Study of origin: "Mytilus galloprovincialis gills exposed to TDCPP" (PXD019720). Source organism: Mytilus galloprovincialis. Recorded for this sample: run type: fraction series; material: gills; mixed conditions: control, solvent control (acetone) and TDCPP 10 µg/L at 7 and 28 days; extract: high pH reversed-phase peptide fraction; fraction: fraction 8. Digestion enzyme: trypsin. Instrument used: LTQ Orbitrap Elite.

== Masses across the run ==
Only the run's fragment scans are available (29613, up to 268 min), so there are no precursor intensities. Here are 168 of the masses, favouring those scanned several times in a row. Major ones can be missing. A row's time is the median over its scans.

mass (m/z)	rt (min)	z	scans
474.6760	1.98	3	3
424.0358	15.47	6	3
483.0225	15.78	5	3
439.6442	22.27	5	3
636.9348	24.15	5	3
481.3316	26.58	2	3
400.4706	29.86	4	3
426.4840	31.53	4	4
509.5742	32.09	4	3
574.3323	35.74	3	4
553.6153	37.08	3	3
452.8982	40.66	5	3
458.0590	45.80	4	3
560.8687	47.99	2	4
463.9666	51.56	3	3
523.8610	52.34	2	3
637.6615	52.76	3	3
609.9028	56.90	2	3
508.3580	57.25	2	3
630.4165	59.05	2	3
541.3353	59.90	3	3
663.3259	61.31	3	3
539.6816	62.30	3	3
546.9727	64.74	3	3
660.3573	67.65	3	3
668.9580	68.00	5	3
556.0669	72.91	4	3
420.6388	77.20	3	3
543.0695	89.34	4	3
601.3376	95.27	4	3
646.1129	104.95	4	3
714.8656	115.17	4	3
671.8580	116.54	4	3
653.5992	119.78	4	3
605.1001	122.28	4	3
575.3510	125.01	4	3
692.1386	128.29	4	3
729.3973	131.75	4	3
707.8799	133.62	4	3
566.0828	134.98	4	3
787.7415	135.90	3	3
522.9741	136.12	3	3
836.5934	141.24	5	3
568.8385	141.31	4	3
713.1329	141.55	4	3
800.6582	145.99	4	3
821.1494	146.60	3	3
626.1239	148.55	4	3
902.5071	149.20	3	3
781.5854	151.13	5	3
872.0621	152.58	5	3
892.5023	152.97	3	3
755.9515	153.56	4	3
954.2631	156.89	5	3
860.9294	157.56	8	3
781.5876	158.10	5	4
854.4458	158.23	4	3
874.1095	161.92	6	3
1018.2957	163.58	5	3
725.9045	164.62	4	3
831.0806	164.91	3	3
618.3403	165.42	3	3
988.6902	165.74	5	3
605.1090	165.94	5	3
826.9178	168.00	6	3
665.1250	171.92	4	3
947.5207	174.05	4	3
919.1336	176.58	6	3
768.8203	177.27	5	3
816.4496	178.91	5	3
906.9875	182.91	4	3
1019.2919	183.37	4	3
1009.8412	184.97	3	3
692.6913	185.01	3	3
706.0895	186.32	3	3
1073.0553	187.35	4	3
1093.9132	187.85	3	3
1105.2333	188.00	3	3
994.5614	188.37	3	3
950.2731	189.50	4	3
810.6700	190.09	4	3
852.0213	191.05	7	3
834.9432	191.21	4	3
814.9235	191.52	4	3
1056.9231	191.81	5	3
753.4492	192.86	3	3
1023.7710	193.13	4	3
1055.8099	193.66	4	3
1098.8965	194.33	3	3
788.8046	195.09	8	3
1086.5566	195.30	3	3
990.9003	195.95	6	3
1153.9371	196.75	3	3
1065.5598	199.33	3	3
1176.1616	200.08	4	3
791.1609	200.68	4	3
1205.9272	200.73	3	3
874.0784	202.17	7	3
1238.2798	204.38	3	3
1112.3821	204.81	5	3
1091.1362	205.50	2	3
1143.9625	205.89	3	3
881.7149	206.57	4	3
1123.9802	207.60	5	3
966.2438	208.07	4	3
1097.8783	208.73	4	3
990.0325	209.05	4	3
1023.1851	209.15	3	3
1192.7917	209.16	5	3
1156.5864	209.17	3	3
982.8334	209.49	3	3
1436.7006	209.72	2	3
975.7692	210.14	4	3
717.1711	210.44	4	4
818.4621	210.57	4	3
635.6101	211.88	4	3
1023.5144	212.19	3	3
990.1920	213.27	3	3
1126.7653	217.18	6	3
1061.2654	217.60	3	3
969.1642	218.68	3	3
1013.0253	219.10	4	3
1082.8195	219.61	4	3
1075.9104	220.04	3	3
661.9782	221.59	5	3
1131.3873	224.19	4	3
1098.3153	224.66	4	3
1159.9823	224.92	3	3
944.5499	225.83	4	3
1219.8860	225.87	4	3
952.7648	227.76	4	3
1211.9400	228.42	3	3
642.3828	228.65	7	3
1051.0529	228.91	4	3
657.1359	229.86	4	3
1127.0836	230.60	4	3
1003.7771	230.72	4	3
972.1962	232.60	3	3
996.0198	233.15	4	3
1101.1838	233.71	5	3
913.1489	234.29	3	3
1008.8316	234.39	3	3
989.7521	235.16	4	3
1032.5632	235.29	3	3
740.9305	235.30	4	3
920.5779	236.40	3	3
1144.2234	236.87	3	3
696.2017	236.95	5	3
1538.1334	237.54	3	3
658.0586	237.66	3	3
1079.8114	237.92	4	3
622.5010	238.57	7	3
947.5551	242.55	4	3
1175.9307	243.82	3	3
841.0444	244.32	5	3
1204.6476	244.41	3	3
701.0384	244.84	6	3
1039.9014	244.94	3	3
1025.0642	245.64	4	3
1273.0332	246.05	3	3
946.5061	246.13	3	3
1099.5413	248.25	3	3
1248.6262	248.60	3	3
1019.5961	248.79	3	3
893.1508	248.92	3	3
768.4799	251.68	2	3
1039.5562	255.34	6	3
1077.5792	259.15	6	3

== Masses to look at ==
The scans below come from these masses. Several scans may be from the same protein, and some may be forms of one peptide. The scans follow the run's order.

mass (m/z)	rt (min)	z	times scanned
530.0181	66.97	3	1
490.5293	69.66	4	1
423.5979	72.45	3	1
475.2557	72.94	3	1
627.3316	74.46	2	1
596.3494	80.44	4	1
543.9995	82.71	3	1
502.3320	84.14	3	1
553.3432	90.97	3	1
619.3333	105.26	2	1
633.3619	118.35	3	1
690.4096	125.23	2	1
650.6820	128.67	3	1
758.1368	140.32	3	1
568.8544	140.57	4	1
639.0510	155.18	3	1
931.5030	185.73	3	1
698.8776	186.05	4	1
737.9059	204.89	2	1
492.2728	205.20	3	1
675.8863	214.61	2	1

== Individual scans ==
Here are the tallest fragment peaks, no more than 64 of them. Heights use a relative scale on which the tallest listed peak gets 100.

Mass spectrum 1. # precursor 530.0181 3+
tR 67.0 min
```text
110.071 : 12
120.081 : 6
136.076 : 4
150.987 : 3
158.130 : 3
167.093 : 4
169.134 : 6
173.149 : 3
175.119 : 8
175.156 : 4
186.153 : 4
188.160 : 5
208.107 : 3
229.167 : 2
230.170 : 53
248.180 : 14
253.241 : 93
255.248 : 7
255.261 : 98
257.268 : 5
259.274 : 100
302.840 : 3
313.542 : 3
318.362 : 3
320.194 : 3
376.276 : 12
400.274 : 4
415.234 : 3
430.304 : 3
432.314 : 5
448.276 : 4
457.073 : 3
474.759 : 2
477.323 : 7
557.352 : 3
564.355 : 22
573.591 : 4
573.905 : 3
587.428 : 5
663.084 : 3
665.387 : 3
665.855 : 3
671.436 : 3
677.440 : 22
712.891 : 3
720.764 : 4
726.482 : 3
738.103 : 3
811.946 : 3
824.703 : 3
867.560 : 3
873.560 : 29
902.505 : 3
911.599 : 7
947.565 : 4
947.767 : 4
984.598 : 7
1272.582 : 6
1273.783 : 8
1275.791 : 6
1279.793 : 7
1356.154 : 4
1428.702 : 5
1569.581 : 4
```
Possible identities:
- [TMT6plex]-K[TMT6plex]QPVISTK[TMT6plex] (99%)
Source protein: Uncharacterized protein (MGAL_10B075298, A0A8B6GT87)
Interpreted peaks: 376.28: y1; 477.32: y2; 564.36: y3; 677.44: y4; 873.56: y6; 587.43: b1; 911.60: b4; 984.60: y7-NH3; 230.17: intact tag

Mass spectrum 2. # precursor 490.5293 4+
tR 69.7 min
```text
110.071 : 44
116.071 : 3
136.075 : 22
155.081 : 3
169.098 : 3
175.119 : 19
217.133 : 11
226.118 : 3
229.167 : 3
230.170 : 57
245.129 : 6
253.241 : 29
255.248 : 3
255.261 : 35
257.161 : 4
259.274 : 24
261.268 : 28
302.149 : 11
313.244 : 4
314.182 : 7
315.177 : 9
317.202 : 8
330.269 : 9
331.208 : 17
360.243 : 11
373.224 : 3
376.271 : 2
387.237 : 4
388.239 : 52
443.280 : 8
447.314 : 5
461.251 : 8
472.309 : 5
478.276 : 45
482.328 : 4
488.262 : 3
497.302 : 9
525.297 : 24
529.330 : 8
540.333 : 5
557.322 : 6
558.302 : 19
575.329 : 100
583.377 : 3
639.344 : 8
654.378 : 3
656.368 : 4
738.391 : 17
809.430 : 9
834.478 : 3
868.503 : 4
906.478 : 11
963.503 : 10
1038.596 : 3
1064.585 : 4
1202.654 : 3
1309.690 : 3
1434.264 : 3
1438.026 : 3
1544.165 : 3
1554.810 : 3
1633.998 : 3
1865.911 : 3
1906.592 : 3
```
Possible identities:
- [TMT6plex]-SAHNK[TMT6plex]GPAYPFGVR (99%)
Source protein: Outer dense fiber protein 3 (MGAL_10B080979, A0A8B6DJ12)
Interpreted peaks: 175.12: y1; 331.21: y3; 478.28: y4; 575.33: y5; 738.39: y6; 809.43: y7; 906.48: y8; 963.50: y9; 317.20: b1; 388.24: b2; 525.30: b3; 639.34: b4; 257.16: y2-NH3; 314.18: y3-NH3; 461.25: y4-NH3; 558.30: y5-NH3; 360.24: a2; 497.30: a3; 155.08: internal-GP; 169.10: internal-PA; 217.13: internal-PF-CO; 226.12: internal-GPA; 245.13: internal-PF; 302.15: internal-PFG; 472.31: internal-NK[TMT6plex]; 529.33: internal-NK[TMT6plex]G; 583.38: internal-K[TMT6plex]GPA; 110.07: H immonium; 136.08: Y immonium; 230.17: intact tag

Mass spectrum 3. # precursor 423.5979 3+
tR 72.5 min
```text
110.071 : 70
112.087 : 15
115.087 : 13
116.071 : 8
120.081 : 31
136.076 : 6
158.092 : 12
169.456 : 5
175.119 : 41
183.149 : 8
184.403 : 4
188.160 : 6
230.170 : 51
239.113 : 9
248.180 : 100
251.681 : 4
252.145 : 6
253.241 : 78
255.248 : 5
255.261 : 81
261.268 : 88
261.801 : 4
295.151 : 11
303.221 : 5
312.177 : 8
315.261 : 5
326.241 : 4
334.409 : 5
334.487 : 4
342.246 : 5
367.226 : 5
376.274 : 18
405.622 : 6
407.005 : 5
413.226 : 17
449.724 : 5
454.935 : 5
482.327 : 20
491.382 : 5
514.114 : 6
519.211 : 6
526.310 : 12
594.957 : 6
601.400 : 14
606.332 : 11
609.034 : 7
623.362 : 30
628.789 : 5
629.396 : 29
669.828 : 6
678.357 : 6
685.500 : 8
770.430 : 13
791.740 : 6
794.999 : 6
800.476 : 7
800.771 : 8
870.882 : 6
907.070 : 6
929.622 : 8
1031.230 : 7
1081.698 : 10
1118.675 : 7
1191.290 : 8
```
Possible identities:
- [TMT6plex]-IRFPLTHR (99%)
Source protein: 60S ribosomal protein L18a (MGAL_10B061238, A0A8B6F3Z0)
Interpreted peaks: 175.12: y1; 312.18: y2; 413.23: y3; 526.31: y4; 623.36: y5; 770.43: y6; 158.09: y1-NH3; 295.15: y2-NH3; 606.33: y5-NH3; 482.33: b2-NH3; 629.40: b3-NH3; 315.26: a1; 110.07: H immonium; 112.09: R-NH3 immonium; 120.08: F immonium; 230.17: intact tag

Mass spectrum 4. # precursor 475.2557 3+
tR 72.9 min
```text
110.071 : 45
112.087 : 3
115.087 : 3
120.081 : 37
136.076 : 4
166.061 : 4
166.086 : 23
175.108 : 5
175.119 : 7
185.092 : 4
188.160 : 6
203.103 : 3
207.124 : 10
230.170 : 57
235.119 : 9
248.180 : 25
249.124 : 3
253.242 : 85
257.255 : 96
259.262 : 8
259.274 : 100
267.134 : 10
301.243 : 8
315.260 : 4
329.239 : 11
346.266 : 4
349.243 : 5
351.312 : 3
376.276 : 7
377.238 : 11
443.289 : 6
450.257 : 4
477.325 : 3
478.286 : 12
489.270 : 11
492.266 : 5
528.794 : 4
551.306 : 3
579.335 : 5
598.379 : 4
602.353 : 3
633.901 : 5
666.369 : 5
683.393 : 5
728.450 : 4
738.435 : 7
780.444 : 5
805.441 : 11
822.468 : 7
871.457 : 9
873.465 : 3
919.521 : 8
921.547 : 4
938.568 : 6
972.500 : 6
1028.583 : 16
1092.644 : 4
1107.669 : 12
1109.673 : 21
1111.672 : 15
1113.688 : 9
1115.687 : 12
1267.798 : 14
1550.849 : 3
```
Possible identities:
- [TMT6plex]-FTTSRPHTTF (99%)
Source protein: 60S ribosomal protein L18a (MGAL_10B061238, A0A8B6F3Z0)
Interpreted peaks: 166.09: y1; 267.13: y2; 377.24: b1; 478.29: b2; 579.34: b3; 666.37: b4; 822.47: b5; 919.52: b6; 528.79: b7^2; 249.12: y2-H2O; 805.44: b5-NH3; 349.24: a1; 492.27: internal-RPHT; 110.07: H immonium; 112.09: R-NH3 immonium; 120.08: F immonium; 230.17: intact tag

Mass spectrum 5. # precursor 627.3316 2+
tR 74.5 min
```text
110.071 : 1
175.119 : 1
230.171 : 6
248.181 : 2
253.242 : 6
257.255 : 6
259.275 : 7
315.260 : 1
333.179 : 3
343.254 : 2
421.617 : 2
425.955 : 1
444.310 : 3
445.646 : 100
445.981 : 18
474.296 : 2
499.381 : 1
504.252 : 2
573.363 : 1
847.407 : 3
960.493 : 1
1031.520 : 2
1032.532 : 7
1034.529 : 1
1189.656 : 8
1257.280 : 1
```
Possible identities:
- [TMT6plex]-LMVSM[Oxidation]ASGGR (90%)
Source protein: Annexin (MGAL_10B077544, A0A8B6CAA6)
Interpreted peaks: 175.12: y1; 343.25: b1; 474.30: b2; 573.36: b3; 847.41: y9-CH4SO; 315.26: a1; 230.17: intact tag

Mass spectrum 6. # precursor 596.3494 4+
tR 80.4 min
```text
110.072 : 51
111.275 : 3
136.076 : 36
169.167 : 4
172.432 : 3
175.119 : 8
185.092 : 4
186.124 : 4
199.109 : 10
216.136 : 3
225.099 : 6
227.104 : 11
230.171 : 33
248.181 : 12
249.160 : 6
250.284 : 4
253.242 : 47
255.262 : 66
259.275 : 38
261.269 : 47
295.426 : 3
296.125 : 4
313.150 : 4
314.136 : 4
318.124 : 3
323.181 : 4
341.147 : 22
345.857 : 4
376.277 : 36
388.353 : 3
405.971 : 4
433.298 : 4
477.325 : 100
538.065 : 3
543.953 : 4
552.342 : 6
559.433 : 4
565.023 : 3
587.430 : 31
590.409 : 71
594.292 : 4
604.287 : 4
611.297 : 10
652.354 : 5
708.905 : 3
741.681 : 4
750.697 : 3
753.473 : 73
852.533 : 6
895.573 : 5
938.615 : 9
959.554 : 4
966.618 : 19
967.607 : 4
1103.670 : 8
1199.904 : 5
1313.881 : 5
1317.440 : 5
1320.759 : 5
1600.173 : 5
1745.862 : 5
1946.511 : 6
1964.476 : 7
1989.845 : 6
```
Possible identities:
- [TMT6plex]-K[TMT6plex]PGPGAHSPENVYITK[TMT6plex] (99%)
Source protein: Outer dense fiber protein 3 (MGAL_10B080979, A0A8B6DJ12)
Interpreted peaks: 376.28: y1; 477.33: y2; 590.41: y3; 753.47: y4; 587.43: b1; 895.57: b5; 966.62: b6; 1103.67: b7; 552.34: b7^2; 708.91: b10^2; 559.43: a1; 938.62: a6; 185.09: internal-SP; 199.11: internal-PE-CO; 225.10: internal-HS; 227.10: internal-PE; 296.13: internal-SPE-H2O; 314.14: internal-SPE; 341.15: internal-PEN; 110.07: H immonium; 136.08: Y immonium; 230.17: intact tag

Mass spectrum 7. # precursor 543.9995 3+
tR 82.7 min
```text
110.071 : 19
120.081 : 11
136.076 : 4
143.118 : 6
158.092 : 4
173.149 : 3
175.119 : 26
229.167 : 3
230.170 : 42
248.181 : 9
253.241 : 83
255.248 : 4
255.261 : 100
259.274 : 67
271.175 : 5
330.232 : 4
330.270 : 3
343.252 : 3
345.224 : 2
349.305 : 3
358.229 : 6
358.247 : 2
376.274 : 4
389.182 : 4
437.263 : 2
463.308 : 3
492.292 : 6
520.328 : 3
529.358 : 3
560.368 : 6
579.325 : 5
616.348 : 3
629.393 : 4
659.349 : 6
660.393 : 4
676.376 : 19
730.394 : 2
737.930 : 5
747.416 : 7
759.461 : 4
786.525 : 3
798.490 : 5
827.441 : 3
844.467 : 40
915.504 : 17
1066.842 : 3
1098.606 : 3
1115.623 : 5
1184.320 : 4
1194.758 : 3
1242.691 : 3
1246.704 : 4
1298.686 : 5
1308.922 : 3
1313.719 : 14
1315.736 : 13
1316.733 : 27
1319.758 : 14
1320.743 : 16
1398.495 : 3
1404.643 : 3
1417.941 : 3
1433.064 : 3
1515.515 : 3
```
Possible identities:
- [TMT6plex]-QK[TMT6plex]APAPSFGIR (99%)
Source protein: Outer dense fiber protein 3 (MGAL_10B080979, A0A8B6DJ12)
Interpreted peaks: 175.12: y1; 345.22: y3; 492.29: y4; 579.33: y5; 676.38: y6; 747.42: y7; 844.47: y8; 915.50: y9; 358.23: b1; 358.25: b2^2; 786.53: b3; 158.09: y1-NH3; 271.18: y2-NH3; 659.35: y6-NH3; 730.39: y7-NH3; 827.44: y8-NH3; 330.23: a1; 389.18: internal-PSFG; 120.08: F immonium; 230.17: intact tag

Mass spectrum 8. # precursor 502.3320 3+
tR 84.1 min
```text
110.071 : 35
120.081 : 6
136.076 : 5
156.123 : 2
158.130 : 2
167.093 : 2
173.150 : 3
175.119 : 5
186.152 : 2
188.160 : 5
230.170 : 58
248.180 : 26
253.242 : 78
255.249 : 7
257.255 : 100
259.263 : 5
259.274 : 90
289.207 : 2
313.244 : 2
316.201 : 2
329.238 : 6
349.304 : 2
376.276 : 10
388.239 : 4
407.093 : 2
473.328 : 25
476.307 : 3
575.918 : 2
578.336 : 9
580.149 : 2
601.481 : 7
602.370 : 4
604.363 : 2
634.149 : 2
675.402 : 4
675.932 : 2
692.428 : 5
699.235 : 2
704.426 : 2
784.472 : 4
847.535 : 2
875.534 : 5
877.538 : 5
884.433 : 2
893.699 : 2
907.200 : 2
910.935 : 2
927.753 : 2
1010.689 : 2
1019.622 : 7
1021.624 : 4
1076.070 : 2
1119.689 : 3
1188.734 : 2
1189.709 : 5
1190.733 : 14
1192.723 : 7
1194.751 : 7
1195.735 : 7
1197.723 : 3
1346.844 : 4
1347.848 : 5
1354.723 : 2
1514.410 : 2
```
Possible identities:
- [TMT6plex]-VFGAAK[TMT6plex]PK[TMT6plex] (90%)
Source protein: CS domain-containing protein (MGAL_10B017520, A0A8B6E1I5)
Interpreted peaks: 376.28: y1; 473.33: y2; 329.24: b1; 476.31: b2; 604.36: b4; 675.40: b5; 120.08: F immonium; 230.17: intact tag

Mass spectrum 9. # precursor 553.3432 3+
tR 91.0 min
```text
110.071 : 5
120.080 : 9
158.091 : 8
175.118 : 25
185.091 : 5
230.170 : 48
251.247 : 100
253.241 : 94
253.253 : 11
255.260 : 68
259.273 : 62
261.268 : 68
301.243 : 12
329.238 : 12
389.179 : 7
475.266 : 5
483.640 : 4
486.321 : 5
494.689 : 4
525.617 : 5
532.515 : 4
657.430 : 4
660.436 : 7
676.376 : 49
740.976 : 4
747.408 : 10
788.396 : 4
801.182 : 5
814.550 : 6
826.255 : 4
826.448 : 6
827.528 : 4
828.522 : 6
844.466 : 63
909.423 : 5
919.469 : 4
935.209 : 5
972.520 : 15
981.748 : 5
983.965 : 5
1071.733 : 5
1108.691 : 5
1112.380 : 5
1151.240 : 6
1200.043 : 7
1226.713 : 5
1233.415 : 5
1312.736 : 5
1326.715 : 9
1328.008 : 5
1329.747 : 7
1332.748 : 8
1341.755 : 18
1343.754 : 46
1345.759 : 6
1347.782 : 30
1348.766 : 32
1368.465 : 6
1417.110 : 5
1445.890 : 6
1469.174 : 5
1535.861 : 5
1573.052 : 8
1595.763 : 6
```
Possible identities:
- [TMT6plex]-VK[TMT6plex]QPAPSFGIR (99%)
Source protein: a variant or close relative of Outer dense fiber protein 3 (MGAL_10B080979, A0A8B6DJ12)
Interpreted peaks: 175.12: y1; 676.38: y6; 747.41: y7; 844.47: y8; 972.52: y9; 329.24: b1; 814.55: b3; 158.09: y1-NH3; 475.27: y4-NH3; 826.45: y8-H2O; 301.24: a1; 389.18: internal-PSFG; 120.08: F immonium; 230.17: intact tag

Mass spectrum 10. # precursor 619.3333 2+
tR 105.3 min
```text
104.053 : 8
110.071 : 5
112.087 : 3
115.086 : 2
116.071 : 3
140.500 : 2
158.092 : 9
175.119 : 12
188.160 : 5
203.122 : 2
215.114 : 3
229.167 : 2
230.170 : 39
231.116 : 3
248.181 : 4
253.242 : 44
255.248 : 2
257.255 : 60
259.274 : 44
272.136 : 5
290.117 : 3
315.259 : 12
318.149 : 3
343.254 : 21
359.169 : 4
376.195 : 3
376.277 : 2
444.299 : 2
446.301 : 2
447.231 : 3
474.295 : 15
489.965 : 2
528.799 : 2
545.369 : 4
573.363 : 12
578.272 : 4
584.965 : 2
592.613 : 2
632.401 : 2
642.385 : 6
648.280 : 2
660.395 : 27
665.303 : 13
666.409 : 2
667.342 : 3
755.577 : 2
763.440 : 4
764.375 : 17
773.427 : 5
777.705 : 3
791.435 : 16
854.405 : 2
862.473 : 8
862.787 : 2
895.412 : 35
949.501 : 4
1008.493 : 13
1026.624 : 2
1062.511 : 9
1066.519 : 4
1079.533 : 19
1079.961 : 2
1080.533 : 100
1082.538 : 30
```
Relative to scan 5, this peptide measures about 16.00 Da lighter. Recurring here: that scan's b1, b2, b3 and y1.
Possible identities:
- [TMT6plex]-LMVSMASGGR (99%)
Source protein: Annexin (MGAL_10B077544, A0A8B6CAA6)
Interpreted peaks: 175.12: y1; 376.20: y4; 447.23: y5; 578.27: y6; 665.30: y7; 764.38: y8; 895.41: y9; 343.25: b1; 474.30: b2; 573.36: b3; 660.40: b4; 791.44: b5; 862.47: b6; 949.50: b7; 158.09: y1-NH3; 215.11: y2-NH3; 272.14: y3-NH3; 359.17: y4-NH3; 648.28: y7-NH3; 642.39: b4-H2O; 773.43: b5-H2O; 315.26: a1; 446.30: a2; 545.37: a3; 632.40: a4; 763.44: a5; 290.12: internal-SMA; 318.15: internal-MVS; 104.05: M immonium; 112.09: R-NH3 immonium; 230.17: intact tag

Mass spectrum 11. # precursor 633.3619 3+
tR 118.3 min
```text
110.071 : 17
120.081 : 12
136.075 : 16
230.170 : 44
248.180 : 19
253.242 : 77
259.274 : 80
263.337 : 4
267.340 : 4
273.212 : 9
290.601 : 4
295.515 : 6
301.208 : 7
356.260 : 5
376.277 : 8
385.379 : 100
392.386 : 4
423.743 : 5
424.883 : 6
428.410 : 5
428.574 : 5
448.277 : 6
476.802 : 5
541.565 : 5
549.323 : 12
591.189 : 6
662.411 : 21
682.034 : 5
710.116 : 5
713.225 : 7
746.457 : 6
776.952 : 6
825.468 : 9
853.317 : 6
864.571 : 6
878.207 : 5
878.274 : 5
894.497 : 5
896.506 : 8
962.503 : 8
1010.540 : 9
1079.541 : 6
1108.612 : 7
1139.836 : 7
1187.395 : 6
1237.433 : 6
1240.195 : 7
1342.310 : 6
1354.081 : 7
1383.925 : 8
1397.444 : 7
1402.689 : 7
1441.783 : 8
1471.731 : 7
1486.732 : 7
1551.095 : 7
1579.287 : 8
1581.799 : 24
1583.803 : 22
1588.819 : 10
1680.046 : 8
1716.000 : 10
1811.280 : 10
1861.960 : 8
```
Possible identities:
- [TMT6plex]-AFTLYANVRPC[Carbamidomethyl]K[TMT6plex] (90%)
Source protein: Isocitrate dehydrogenase [NAD] subunit, mitochondrial (MGAL_10B075138, A0A8B6CIE6)
Interpreted peaks: 376.28: y1; 301.21: b1; 448.28: b2; 549.32: b3; 662.41: b4; 825.47: b5; 896.51: b6; 1010.54: b7; 273.21: a1; 120.08: F immonium; 136.08: Y immonium; 230.17: intact tag

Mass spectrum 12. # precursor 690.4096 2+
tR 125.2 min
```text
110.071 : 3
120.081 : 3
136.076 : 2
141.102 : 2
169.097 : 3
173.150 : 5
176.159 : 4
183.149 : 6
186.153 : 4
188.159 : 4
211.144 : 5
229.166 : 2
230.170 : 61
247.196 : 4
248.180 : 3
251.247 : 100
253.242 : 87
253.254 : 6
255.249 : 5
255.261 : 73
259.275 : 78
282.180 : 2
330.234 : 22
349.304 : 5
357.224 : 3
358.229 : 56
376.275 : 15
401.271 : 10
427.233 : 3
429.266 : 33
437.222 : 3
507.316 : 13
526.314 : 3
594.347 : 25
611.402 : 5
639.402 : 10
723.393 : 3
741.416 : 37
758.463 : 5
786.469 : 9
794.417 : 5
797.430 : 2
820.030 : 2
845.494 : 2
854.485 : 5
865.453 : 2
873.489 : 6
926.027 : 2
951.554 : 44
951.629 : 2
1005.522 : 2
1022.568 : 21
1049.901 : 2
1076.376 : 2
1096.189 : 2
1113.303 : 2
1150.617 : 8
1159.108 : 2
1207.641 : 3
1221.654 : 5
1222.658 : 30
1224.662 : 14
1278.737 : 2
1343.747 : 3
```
Possible identities:
- [TMT6plex]-QAPIFSMK[TMT6plex] (99%)
Source protein: Outer dense fiber protein 3 (MGAL_10B080979, A0A8B6DJ12)
Interpreted peaks: 376.28: y1; 507.32: y2; 594.35: y3; 741.42: y4; 951.55: y6; 358.23: b1; 429.27: b2; 526.31: b3; 639.40: b4; 786.47: b5; 330.23: a1; 401.27: a2; 282.18: internal-API; 120.08: F immonium; 230.17: intact tag

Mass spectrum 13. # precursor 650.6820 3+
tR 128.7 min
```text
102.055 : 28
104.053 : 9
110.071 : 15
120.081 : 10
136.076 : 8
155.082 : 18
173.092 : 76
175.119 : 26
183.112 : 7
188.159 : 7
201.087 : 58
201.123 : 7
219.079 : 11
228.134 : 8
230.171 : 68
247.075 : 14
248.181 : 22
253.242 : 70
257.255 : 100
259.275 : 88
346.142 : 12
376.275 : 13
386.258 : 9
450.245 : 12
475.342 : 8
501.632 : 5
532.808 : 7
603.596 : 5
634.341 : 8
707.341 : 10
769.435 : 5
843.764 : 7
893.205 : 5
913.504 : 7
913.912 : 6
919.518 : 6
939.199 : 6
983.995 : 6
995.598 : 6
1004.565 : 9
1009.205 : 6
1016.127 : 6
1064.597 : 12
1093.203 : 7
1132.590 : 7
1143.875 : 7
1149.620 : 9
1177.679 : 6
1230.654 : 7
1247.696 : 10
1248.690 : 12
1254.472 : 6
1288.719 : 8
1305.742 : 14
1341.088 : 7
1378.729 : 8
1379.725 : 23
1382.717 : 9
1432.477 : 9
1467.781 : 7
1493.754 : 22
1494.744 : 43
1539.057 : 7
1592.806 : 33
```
Possible identities:
- AEVDMVQIK[TMT6plex]QEFQR (99%)
Source protein: Annexin (MGAL_10B077544, A0A8B6CAA6)
Interpreted peaks: 175.12: y1; 450.25: y3; 707.34: y5; 1064.60: y6; 532.81: y6^2; 1177.68: y7; 1305.74: y8; 201.09: b2; 1288.72: y8-NH3; 173.09: a2; 346.14: internal-VDM; 102.06: E immonium; 104.05: M immonium; 120.08: F immonium; 230.17: intact tag

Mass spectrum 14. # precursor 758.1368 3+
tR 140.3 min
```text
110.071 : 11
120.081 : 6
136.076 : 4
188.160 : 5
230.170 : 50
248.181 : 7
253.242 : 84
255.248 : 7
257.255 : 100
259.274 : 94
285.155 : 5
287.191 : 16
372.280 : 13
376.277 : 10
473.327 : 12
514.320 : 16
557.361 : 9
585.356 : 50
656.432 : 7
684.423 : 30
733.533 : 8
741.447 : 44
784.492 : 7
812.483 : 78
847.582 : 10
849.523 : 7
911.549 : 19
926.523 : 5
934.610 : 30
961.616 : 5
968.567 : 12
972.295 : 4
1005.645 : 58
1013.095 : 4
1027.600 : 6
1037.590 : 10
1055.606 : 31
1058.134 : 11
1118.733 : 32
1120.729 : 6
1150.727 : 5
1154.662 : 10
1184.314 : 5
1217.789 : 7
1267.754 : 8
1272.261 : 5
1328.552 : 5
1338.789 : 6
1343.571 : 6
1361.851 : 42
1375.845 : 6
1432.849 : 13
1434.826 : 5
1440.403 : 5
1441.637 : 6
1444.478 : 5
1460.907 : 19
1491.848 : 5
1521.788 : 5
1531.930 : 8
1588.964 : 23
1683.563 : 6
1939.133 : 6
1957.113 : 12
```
Possible identities:
- [TMT6plex]-GLGGAVGAVGSVIASNK[TMT6plex]K[TMT6plex] (99%)
Source protein: Receptor-interacting serine/threonine-protein kinase 5 (MGAL_10B022199, A0A8B6D3Z5)
Interpreted peaks: 376.28: y1; 733.53: y2; 847.58: y3; 934.61: y4; 1005.65: y5; 1118.73: y6; 1217.79: y7; 1361.85: y9; 1460.91: y10; 1531.93: y11; 1588.96: y12; 287.19: b1; 514.32: b4; 585.36: b5; 684.42: b6; 741.45: b7; 812.48: b8; 911.55: b9; 968.57: b10; 1055.61: b11; 1154.66: b12; 1267.75: b13; 1338.79: b14; 1037.59: b11-H2O; 372.28: a2; 557.36: a5; 656.43: a6; 784.49: a8; 285.16: internal-GGAV; 230.17: intact tag

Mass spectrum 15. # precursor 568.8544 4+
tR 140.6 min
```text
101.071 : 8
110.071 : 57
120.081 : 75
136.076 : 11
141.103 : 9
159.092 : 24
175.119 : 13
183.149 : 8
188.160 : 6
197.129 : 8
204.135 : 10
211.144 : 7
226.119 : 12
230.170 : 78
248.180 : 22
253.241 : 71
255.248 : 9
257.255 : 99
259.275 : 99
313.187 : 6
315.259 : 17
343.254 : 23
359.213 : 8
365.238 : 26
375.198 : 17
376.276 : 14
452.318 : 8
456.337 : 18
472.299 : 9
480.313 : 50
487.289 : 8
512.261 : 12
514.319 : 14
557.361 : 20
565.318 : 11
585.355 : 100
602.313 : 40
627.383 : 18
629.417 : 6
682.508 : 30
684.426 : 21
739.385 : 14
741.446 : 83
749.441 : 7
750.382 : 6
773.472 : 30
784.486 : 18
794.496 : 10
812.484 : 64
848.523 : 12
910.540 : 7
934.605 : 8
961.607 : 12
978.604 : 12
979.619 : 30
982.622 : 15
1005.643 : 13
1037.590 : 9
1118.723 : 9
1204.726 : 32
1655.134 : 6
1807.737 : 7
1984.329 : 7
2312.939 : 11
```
The same neutral mass as scan 14, at another charge and at about the same time. The peaks in common include that scan's b5, b6, b7, b8, y1, y4, y5 and y6.
Possible identities:
- [TMT6plex]-GLGGAVGAVGSVIASNK[TMT6plex]K[TMT6plex] (98%)
Source protein: Receptor-interacting serine/threonine-protein kinase 5 (MGAL_10B022199, A0A8B6D3Z5)
Interpreted peaks: 376.28: y1; 934.61: y4; 1005.64: y5; 1118.72: y6; 514.32: b4; 585.36: b5; 684.43: b6; 741.45: b7; 812.48: b8; 1037.59: b11-H2O; 557.36: a5; 784.49: a8; 230.17: intact tag

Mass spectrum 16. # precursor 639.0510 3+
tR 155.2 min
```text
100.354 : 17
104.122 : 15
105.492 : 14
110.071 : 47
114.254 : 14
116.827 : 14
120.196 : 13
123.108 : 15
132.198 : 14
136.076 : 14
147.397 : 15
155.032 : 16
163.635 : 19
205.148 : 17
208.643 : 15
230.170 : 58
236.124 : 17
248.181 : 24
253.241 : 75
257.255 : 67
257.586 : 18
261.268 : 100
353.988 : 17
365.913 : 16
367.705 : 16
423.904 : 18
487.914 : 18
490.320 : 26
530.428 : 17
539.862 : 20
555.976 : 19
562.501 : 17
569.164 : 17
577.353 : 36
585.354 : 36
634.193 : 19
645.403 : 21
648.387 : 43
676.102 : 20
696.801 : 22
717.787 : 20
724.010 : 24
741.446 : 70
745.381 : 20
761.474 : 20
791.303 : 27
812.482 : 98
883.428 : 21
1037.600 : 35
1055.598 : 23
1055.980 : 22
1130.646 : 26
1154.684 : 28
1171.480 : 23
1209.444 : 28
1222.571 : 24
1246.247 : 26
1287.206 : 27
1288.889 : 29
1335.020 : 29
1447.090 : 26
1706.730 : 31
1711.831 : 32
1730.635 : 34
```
Compared with scan 15, the neutral mass is about 357.26 Da lighter. Shared peaks include scan 15's b5, b7 and b8. Shifted by that mass: that scan's y4 to 577.35 (y3 here), y5 to 648.39 (y4 here), y6 to 761.47 (y5 here).
Possible identities:
- [TMT6plex]-GLGGAVGAVGSVIASNK[TMT6plex] (99%)
Source protein: Receptor-interacting serine/threonine-protein kinase 5 (MGAL_10B022199, A0A8B6D3Z5)
Interpreted peaks: 490.32: y2; 577.35: y3; 648.39: y4; 761.47: y5; 585.35: b5; 741.45: b7; 812.48: b8; 1055.60: b11; 1154.68: b12; 1037.60: b11-H2O; 230.17: intact tag

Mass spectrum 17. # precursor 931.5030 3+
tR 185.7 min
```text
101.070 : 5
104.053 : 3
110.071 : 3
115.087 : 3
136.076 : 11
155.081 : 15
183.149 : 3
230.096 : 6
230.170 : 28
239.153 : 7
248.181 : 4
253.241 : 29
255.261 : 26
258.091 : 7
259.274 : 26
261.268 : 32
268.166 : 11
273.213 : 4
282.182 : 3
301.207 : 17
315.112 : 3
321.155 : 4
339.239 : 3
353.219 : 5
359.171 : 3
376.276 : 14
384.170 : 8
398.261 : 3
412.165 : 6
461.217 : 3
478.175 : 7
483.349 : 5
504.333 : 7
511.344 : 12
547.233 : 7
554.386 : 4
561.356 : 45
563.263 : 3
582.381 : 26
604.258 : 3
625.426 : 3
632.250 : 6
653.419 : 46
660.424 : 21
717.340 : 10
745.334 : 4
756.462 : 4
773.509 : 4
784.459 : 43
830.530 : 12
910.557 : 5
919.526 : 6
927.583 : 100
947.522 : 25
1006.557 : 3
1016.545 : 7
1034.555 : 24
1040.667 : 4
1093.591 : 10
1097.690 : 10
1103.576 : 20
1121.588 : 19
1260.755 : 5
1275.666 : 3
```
Possible identities:
- [TMT6plex]-APIAAMYSSPGPC[Carbamidomethyl]YGLPGLVGQK[TMT6plex] (99%)
Source protein: Outer dense fiber protein 3 (MGAL_10B080979, A0A8B6DJ12)
Interpreted peaks: 376.28: y1; 504.33: y2; 561.36: y3; 660.42: y4; 773.51: y5; 830.53: y6; 927.58: y7; 1040.67: y8; 1097.69: y9; 1260.76: y10; 301.21: b1; 398.26: b2; 511.34: b3; 582.38: b4; 653.42: b5; 784.46: b6; 947.52: b7; 1034.56: b8; 1121.59: b9; 1275.67: b11; 910.56: y7-NH3; 1016.55: b8-H2O; 1103.58: b9-H2O; 273.21: a1; 483.35: a3; 554.39: a4; 625.43: a5; 756.46: a6; 919.53: a7; 1006.56: a8; 1093.59: a9; 155.08: internal-PG; 230.10: internal-PC[Carbamidomethyl]-CO; 258.09: internal-PC[Carbamidomethyl]; 268.17: internal-GLP; 282.18: internal-PIA; 315.11: internal-GPC[Carbamidomethyl]; 353.22: internal-PIAA; 412.17: internal-PGPC[Carbamidomethyl]; 478.18: internal-GPC[Carbamidomethyl]Y; 632.25: internal-PGPC[Carbamidomethyl]YG; 101.07: Q immonium; 104.05: M immonium; 136.08: Y immonium; 230.17: intact tag

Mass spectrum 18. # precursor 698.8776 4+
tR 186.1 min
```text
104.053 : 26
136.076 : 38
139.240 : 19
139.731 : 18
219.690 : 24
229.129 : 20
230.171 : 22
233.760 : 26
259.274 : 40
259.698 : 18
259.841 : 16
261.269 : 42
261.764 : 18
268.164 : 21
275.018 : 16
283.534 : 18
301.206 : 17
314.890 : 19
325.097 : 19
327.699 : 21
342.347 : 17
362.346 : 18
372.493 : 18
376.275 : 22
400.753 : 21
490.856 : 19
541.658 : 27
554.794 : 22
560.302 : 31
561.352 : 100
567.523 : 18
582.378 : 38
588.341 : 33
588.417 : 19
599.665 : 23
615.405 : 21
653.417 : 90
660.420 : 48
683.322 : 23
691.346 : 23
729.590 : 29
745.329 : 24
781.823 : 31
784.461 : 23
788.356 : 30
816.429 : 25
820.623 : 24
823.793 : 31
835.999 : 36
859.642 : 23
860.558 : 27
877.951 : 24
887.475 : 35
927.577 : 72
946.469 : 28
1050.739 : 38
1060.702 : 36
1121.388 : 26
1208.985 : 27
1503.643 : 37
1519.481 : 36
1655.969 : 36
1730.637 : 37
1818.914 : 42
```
The same neutral mass as scan 17, in a different charge state and at about the same time. Shared peaks include scan 17's b1, b4, b5, b6, y1, y3, y4 and y7.
Possible identities:
- [TMT6plex]-APIAAMYSSPGPC[Carbamidomethyl]YGLPGLVGQK[TMT6plex] (90%)
Source protein: Outer dense fiber protein 3 (MGAL_10B080979, A0A8B6DJ12)
Interpreted peaks: 376.28: y1; 561.35: y3; 660.42: y4; 927.58: y7; 301.21: b1; 582.38: b4; 653.42: b5; 784.46: b6; 268.16: internal-GLP; 104.05: M immonium; 136.08: Y immonium; 230.17: intact tag

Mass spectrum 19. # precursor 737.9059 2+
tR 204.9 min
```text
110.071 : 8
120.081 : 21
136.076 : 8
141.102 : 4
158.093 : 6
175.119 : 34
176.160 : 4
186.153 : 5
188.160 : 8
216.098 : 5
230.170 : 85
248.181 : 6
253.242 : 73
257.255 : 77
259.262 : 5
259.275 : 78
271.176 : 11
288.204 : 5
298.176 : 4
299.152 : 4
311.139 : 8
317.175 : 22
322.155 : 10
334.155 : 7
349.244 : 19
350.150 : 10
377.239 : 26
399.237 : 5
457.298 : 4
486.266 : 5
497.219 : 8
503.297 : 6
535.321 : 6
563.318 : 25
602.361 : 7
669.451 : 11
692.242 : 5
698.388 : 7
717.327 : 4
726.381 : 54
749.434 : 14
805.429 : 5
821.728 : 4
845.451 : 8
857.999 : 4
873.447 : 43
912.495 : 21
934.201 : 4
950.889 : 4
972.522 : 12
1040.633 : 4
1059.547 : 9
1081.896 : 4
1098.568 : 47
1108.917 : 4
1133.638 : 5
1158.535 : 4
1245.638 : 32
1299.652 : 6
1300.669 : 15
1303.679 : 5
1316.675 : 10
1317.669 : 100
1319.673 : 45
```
Possible identities:
- [TMT6plex]-FWYFVSQLR (99%)
Source protein: 60S ribosomal protein L18a (MGAL_10B061238, A0A8B6F3Z0)
Interpreted peaks: 175.12: y1; 288.20: y2; 503.30: y4; 602.36: y5; 749.43: y6; 912.50: y7; 1098.57: y8; 377.24: b1; 563.32: b2; 726.38: b3; 873.45: b4; 972.52: b5; 1059.55: b6; 158.09: y1-NH3; 271.18: y2-NH3; 399.24: y3-NH3; 486.27: y4-NH3; 349.24: a1; 535.32: a2; 698.39: a3; 845.45: a4; 497.22: internal-WYF; 120.08: F immonium; 136.08: Y immonium; 230.17: intact tag

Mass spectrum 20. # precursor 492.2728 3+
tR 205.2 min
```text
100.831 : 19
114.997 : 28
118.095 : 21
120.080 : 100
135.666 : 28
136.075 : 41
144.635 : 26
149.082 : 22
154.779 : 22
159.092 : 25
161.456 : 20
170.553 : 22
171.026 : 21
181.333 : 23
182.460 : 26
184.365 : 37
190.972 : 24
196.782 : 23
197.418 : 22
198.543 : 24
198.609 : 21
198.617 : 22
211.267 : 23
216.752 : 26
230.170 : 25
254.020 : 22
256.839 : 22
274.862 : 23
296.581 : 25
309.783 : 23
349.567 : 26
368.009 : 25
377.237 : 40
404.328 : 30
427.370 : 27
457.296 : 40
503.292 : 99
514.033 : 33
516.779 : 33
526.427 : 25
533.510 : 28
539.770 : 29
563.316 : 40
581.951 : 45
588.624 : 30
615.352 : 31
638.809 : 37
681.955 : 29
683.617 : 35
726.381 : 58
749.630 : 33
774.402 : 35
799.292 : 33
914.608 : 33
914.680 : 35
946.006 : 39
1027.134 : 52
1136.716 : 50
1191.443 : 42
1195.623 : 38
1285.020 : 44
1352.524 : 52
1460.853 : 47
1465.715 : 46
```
Same neutral mass as scan 19, in a different charge state and at about the same time. The peaks in common include that scan's b1, b2, b3 and y4.
Possible identities:
- [TMT6plex]-FWYFVSQLR (95%)
Source protein: 60S ribosomal protein L18a (MGAL_10B061238, A0A8B6F3Z0)
Interpreted peaks: 503.29: y4; 377.24: b1; 563.32: b2; 726.38: b3; 120.08: F immonium; 136.08: Y immonium; 159.09: W immonium; 230.17: intact tag

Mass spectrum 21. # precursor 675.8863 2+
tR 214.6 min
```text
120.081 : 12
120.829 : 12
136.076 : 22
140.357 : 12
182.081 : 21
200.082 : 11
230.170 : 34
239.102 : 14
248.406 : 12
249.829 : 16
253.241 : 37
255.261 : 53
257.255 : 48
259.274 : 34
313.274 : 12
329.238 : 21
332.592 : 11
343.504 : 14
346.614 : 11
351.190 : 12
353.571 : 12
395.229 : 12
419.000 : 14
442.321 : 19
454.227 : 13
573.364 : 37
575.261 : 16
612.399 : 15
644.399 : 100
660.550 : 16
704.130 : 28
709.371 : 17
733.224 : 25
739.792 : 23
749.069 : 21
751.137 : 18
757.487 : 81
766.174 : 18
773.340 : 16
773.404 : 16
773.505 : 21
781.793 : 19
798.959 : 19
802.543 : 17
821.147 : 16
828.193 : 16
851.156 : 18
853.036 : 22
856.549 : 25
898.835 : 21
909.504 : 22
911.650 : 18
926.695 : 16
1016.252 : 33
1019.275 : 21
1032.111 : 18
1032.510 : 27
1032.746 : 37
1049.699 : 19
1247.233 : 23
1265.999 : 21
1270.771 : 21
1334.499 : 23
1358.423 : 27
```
Possible identities:
- [TMT6plex]-VLMALVAQGGY (99%)
Source protein: Annexin (MGAL_10B077544, A0A8B6CAA6)
Interpreted peaks: 182.08: y1; 239.10: y2; 329.24: b1; 442.32: b2; 573.36: b3; 644.40: b4; 757.49: b5; 856.55: b6; 136.08: Y immonium; 230.17: intact tag

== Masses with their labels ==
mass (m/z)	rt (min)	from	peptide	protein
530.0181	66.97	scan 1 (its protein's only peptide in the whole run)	[TMT6plex]-K[TMT6plex]QPVISTK[TMT6plex]	Uncharacterized protein (A0A8B6GT87) (rests on one peptide)
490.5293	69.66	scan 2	[TMT6plex]-SAHNK[TMT6plex]GPAYPFGVR	Outer dense fiber protein 3 (A0A8B6DJ12)
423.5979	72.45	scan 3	[TMT6plex]-IRFPLTHR	60S ribosomal protein L18a (A0A8B6F3Z0)
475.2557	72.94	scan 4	[TMT6plex]-FTTSRPHTTF	60S ribosomal protein L18a (A0A8B6F3Z0)
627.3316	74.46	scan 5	[TMT6plex]-LMVSM[Oxidation]ASGGR	Annexin (A0A8B6CAA6)
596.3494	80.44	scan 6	[TMT6plex]-K[TMT6plex]PGPGAHSPENVYITK[TMT6plex]	Outer dense fiber protein 3 (A0A8B6DJ12)
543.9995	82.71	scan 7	[TMT6plex]-QK[TMT6plex]APAPSFGIR	Outer dense fiber protein 3 (A0A8B6DJ12)
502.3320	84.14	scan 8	[TMT6plex]-VFGAAK[TMT6plex]PK[TMT6plex]	CS domain-containing protein (A0A8B6E1I5)
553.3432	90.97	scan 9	[TMT6plex]-VK[TMT6plex]QPAPSFGIR	a variant or close relative of Outer dense fiber protein 3 (A0A8B6DJ12)
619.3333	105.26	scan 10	[TMT6plex]-LMVSMASGGR	Annexin (A0A8B6CAA6)
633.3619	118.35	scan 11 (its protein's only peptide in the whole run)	[TMT6plex]-AFTLYANVRPC[Carbamidomethyl]K[TMT6plex]	Isocitrate dehydrogenase [NAD] subunit, mitochondrial (A0A8B6CIE6) (rests on one peptide)
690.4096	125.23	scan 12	[TMT6plex]-QAPIFSMK[TMT6plex]	Outer dense fiber protein 3 (A0A8B6DJ12)
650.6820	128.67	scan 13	AEVDMVQIK[TMT6plex]QEFQR	Annexin (A0A8B6CAA6)
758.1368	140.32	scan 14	[TMT6plex]-GLGGAVGAVGSVIASNK[TMT6plex]K[TMT6plex]	Receptor-interacting serine/threonine-protein kinase 5 (A0A8B6D3Z5)
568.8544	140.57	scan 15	[TMT6plex]-GLGGAVGAVGSVIASNK[TMT6plex]K[TMT6plex]	Receptor-interacting serine/threonine-protein kinase 5 (A0A8B6D3Z5)
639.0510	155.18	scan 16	[TMT6plex]-GLGGAVGAVGSVIASNK[TMT6plex]	Receptor-interacting serine/threonine-protein kinase 5 (A0A8B6D3Z5)
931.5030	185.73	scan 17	[TMT6plex]-APIAAMYSSPGPC[Carbamidomethyl]YGLPGLVGQK[TMT6plex]	Outer dense fiber protein 3 (A0A8B6DJ12)
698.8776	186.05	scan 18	[TMT6plex]-APIAAMYSSPGPC[Carbamidomethyl]YGLPGLVGQK[TMT6plex]	Outer dense fiber protein 3 (A0A8B6DJ12)
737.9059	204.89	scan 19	[TMT6plex]-FWYFVSQLR	60S ribosomal protein L18a (A0A8B6F3Z0)
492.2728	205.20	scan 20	[TMT6plex]-FWYFVSQLR	60S ribosomal protein L18a (A0A8B6F3Z0)
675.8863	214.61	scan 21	[TMT6plex]-VLMALVAQGGY	Annexin (A0A8B6CAA6)

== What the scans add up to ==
- Scans 2, 6, 7, 9, 12, 17 and 18: 6 peptides of Outer dense fiber protein 3 (MGAL_10B080979, A0A8B6DJ12) or of its close relatives.
- Scans 3, 4, 19 and 20: 3 peptides of 60S ribosomal protein L18a (MGAL_10B061238, A0A8B6F3Z0). These scans cover residues 44-52, 150-157 and 167-176 of its 176 residues.
- Scans 5, 10, 13 and 21: 3 peptides of Annexin (MGAL_10B077544, A0A8B6CAA6). These scans cover residues 319-328, 444-457 and 478-488 of its 488 residues.
- Scans 14, 15 and 16: 2 peptides of Receptor-interacting serine/threonine-protein kinase 5 (MGAL_10B022199, A0A8B6D3Z5). These scans cover residues 570-587 of its 965 residues.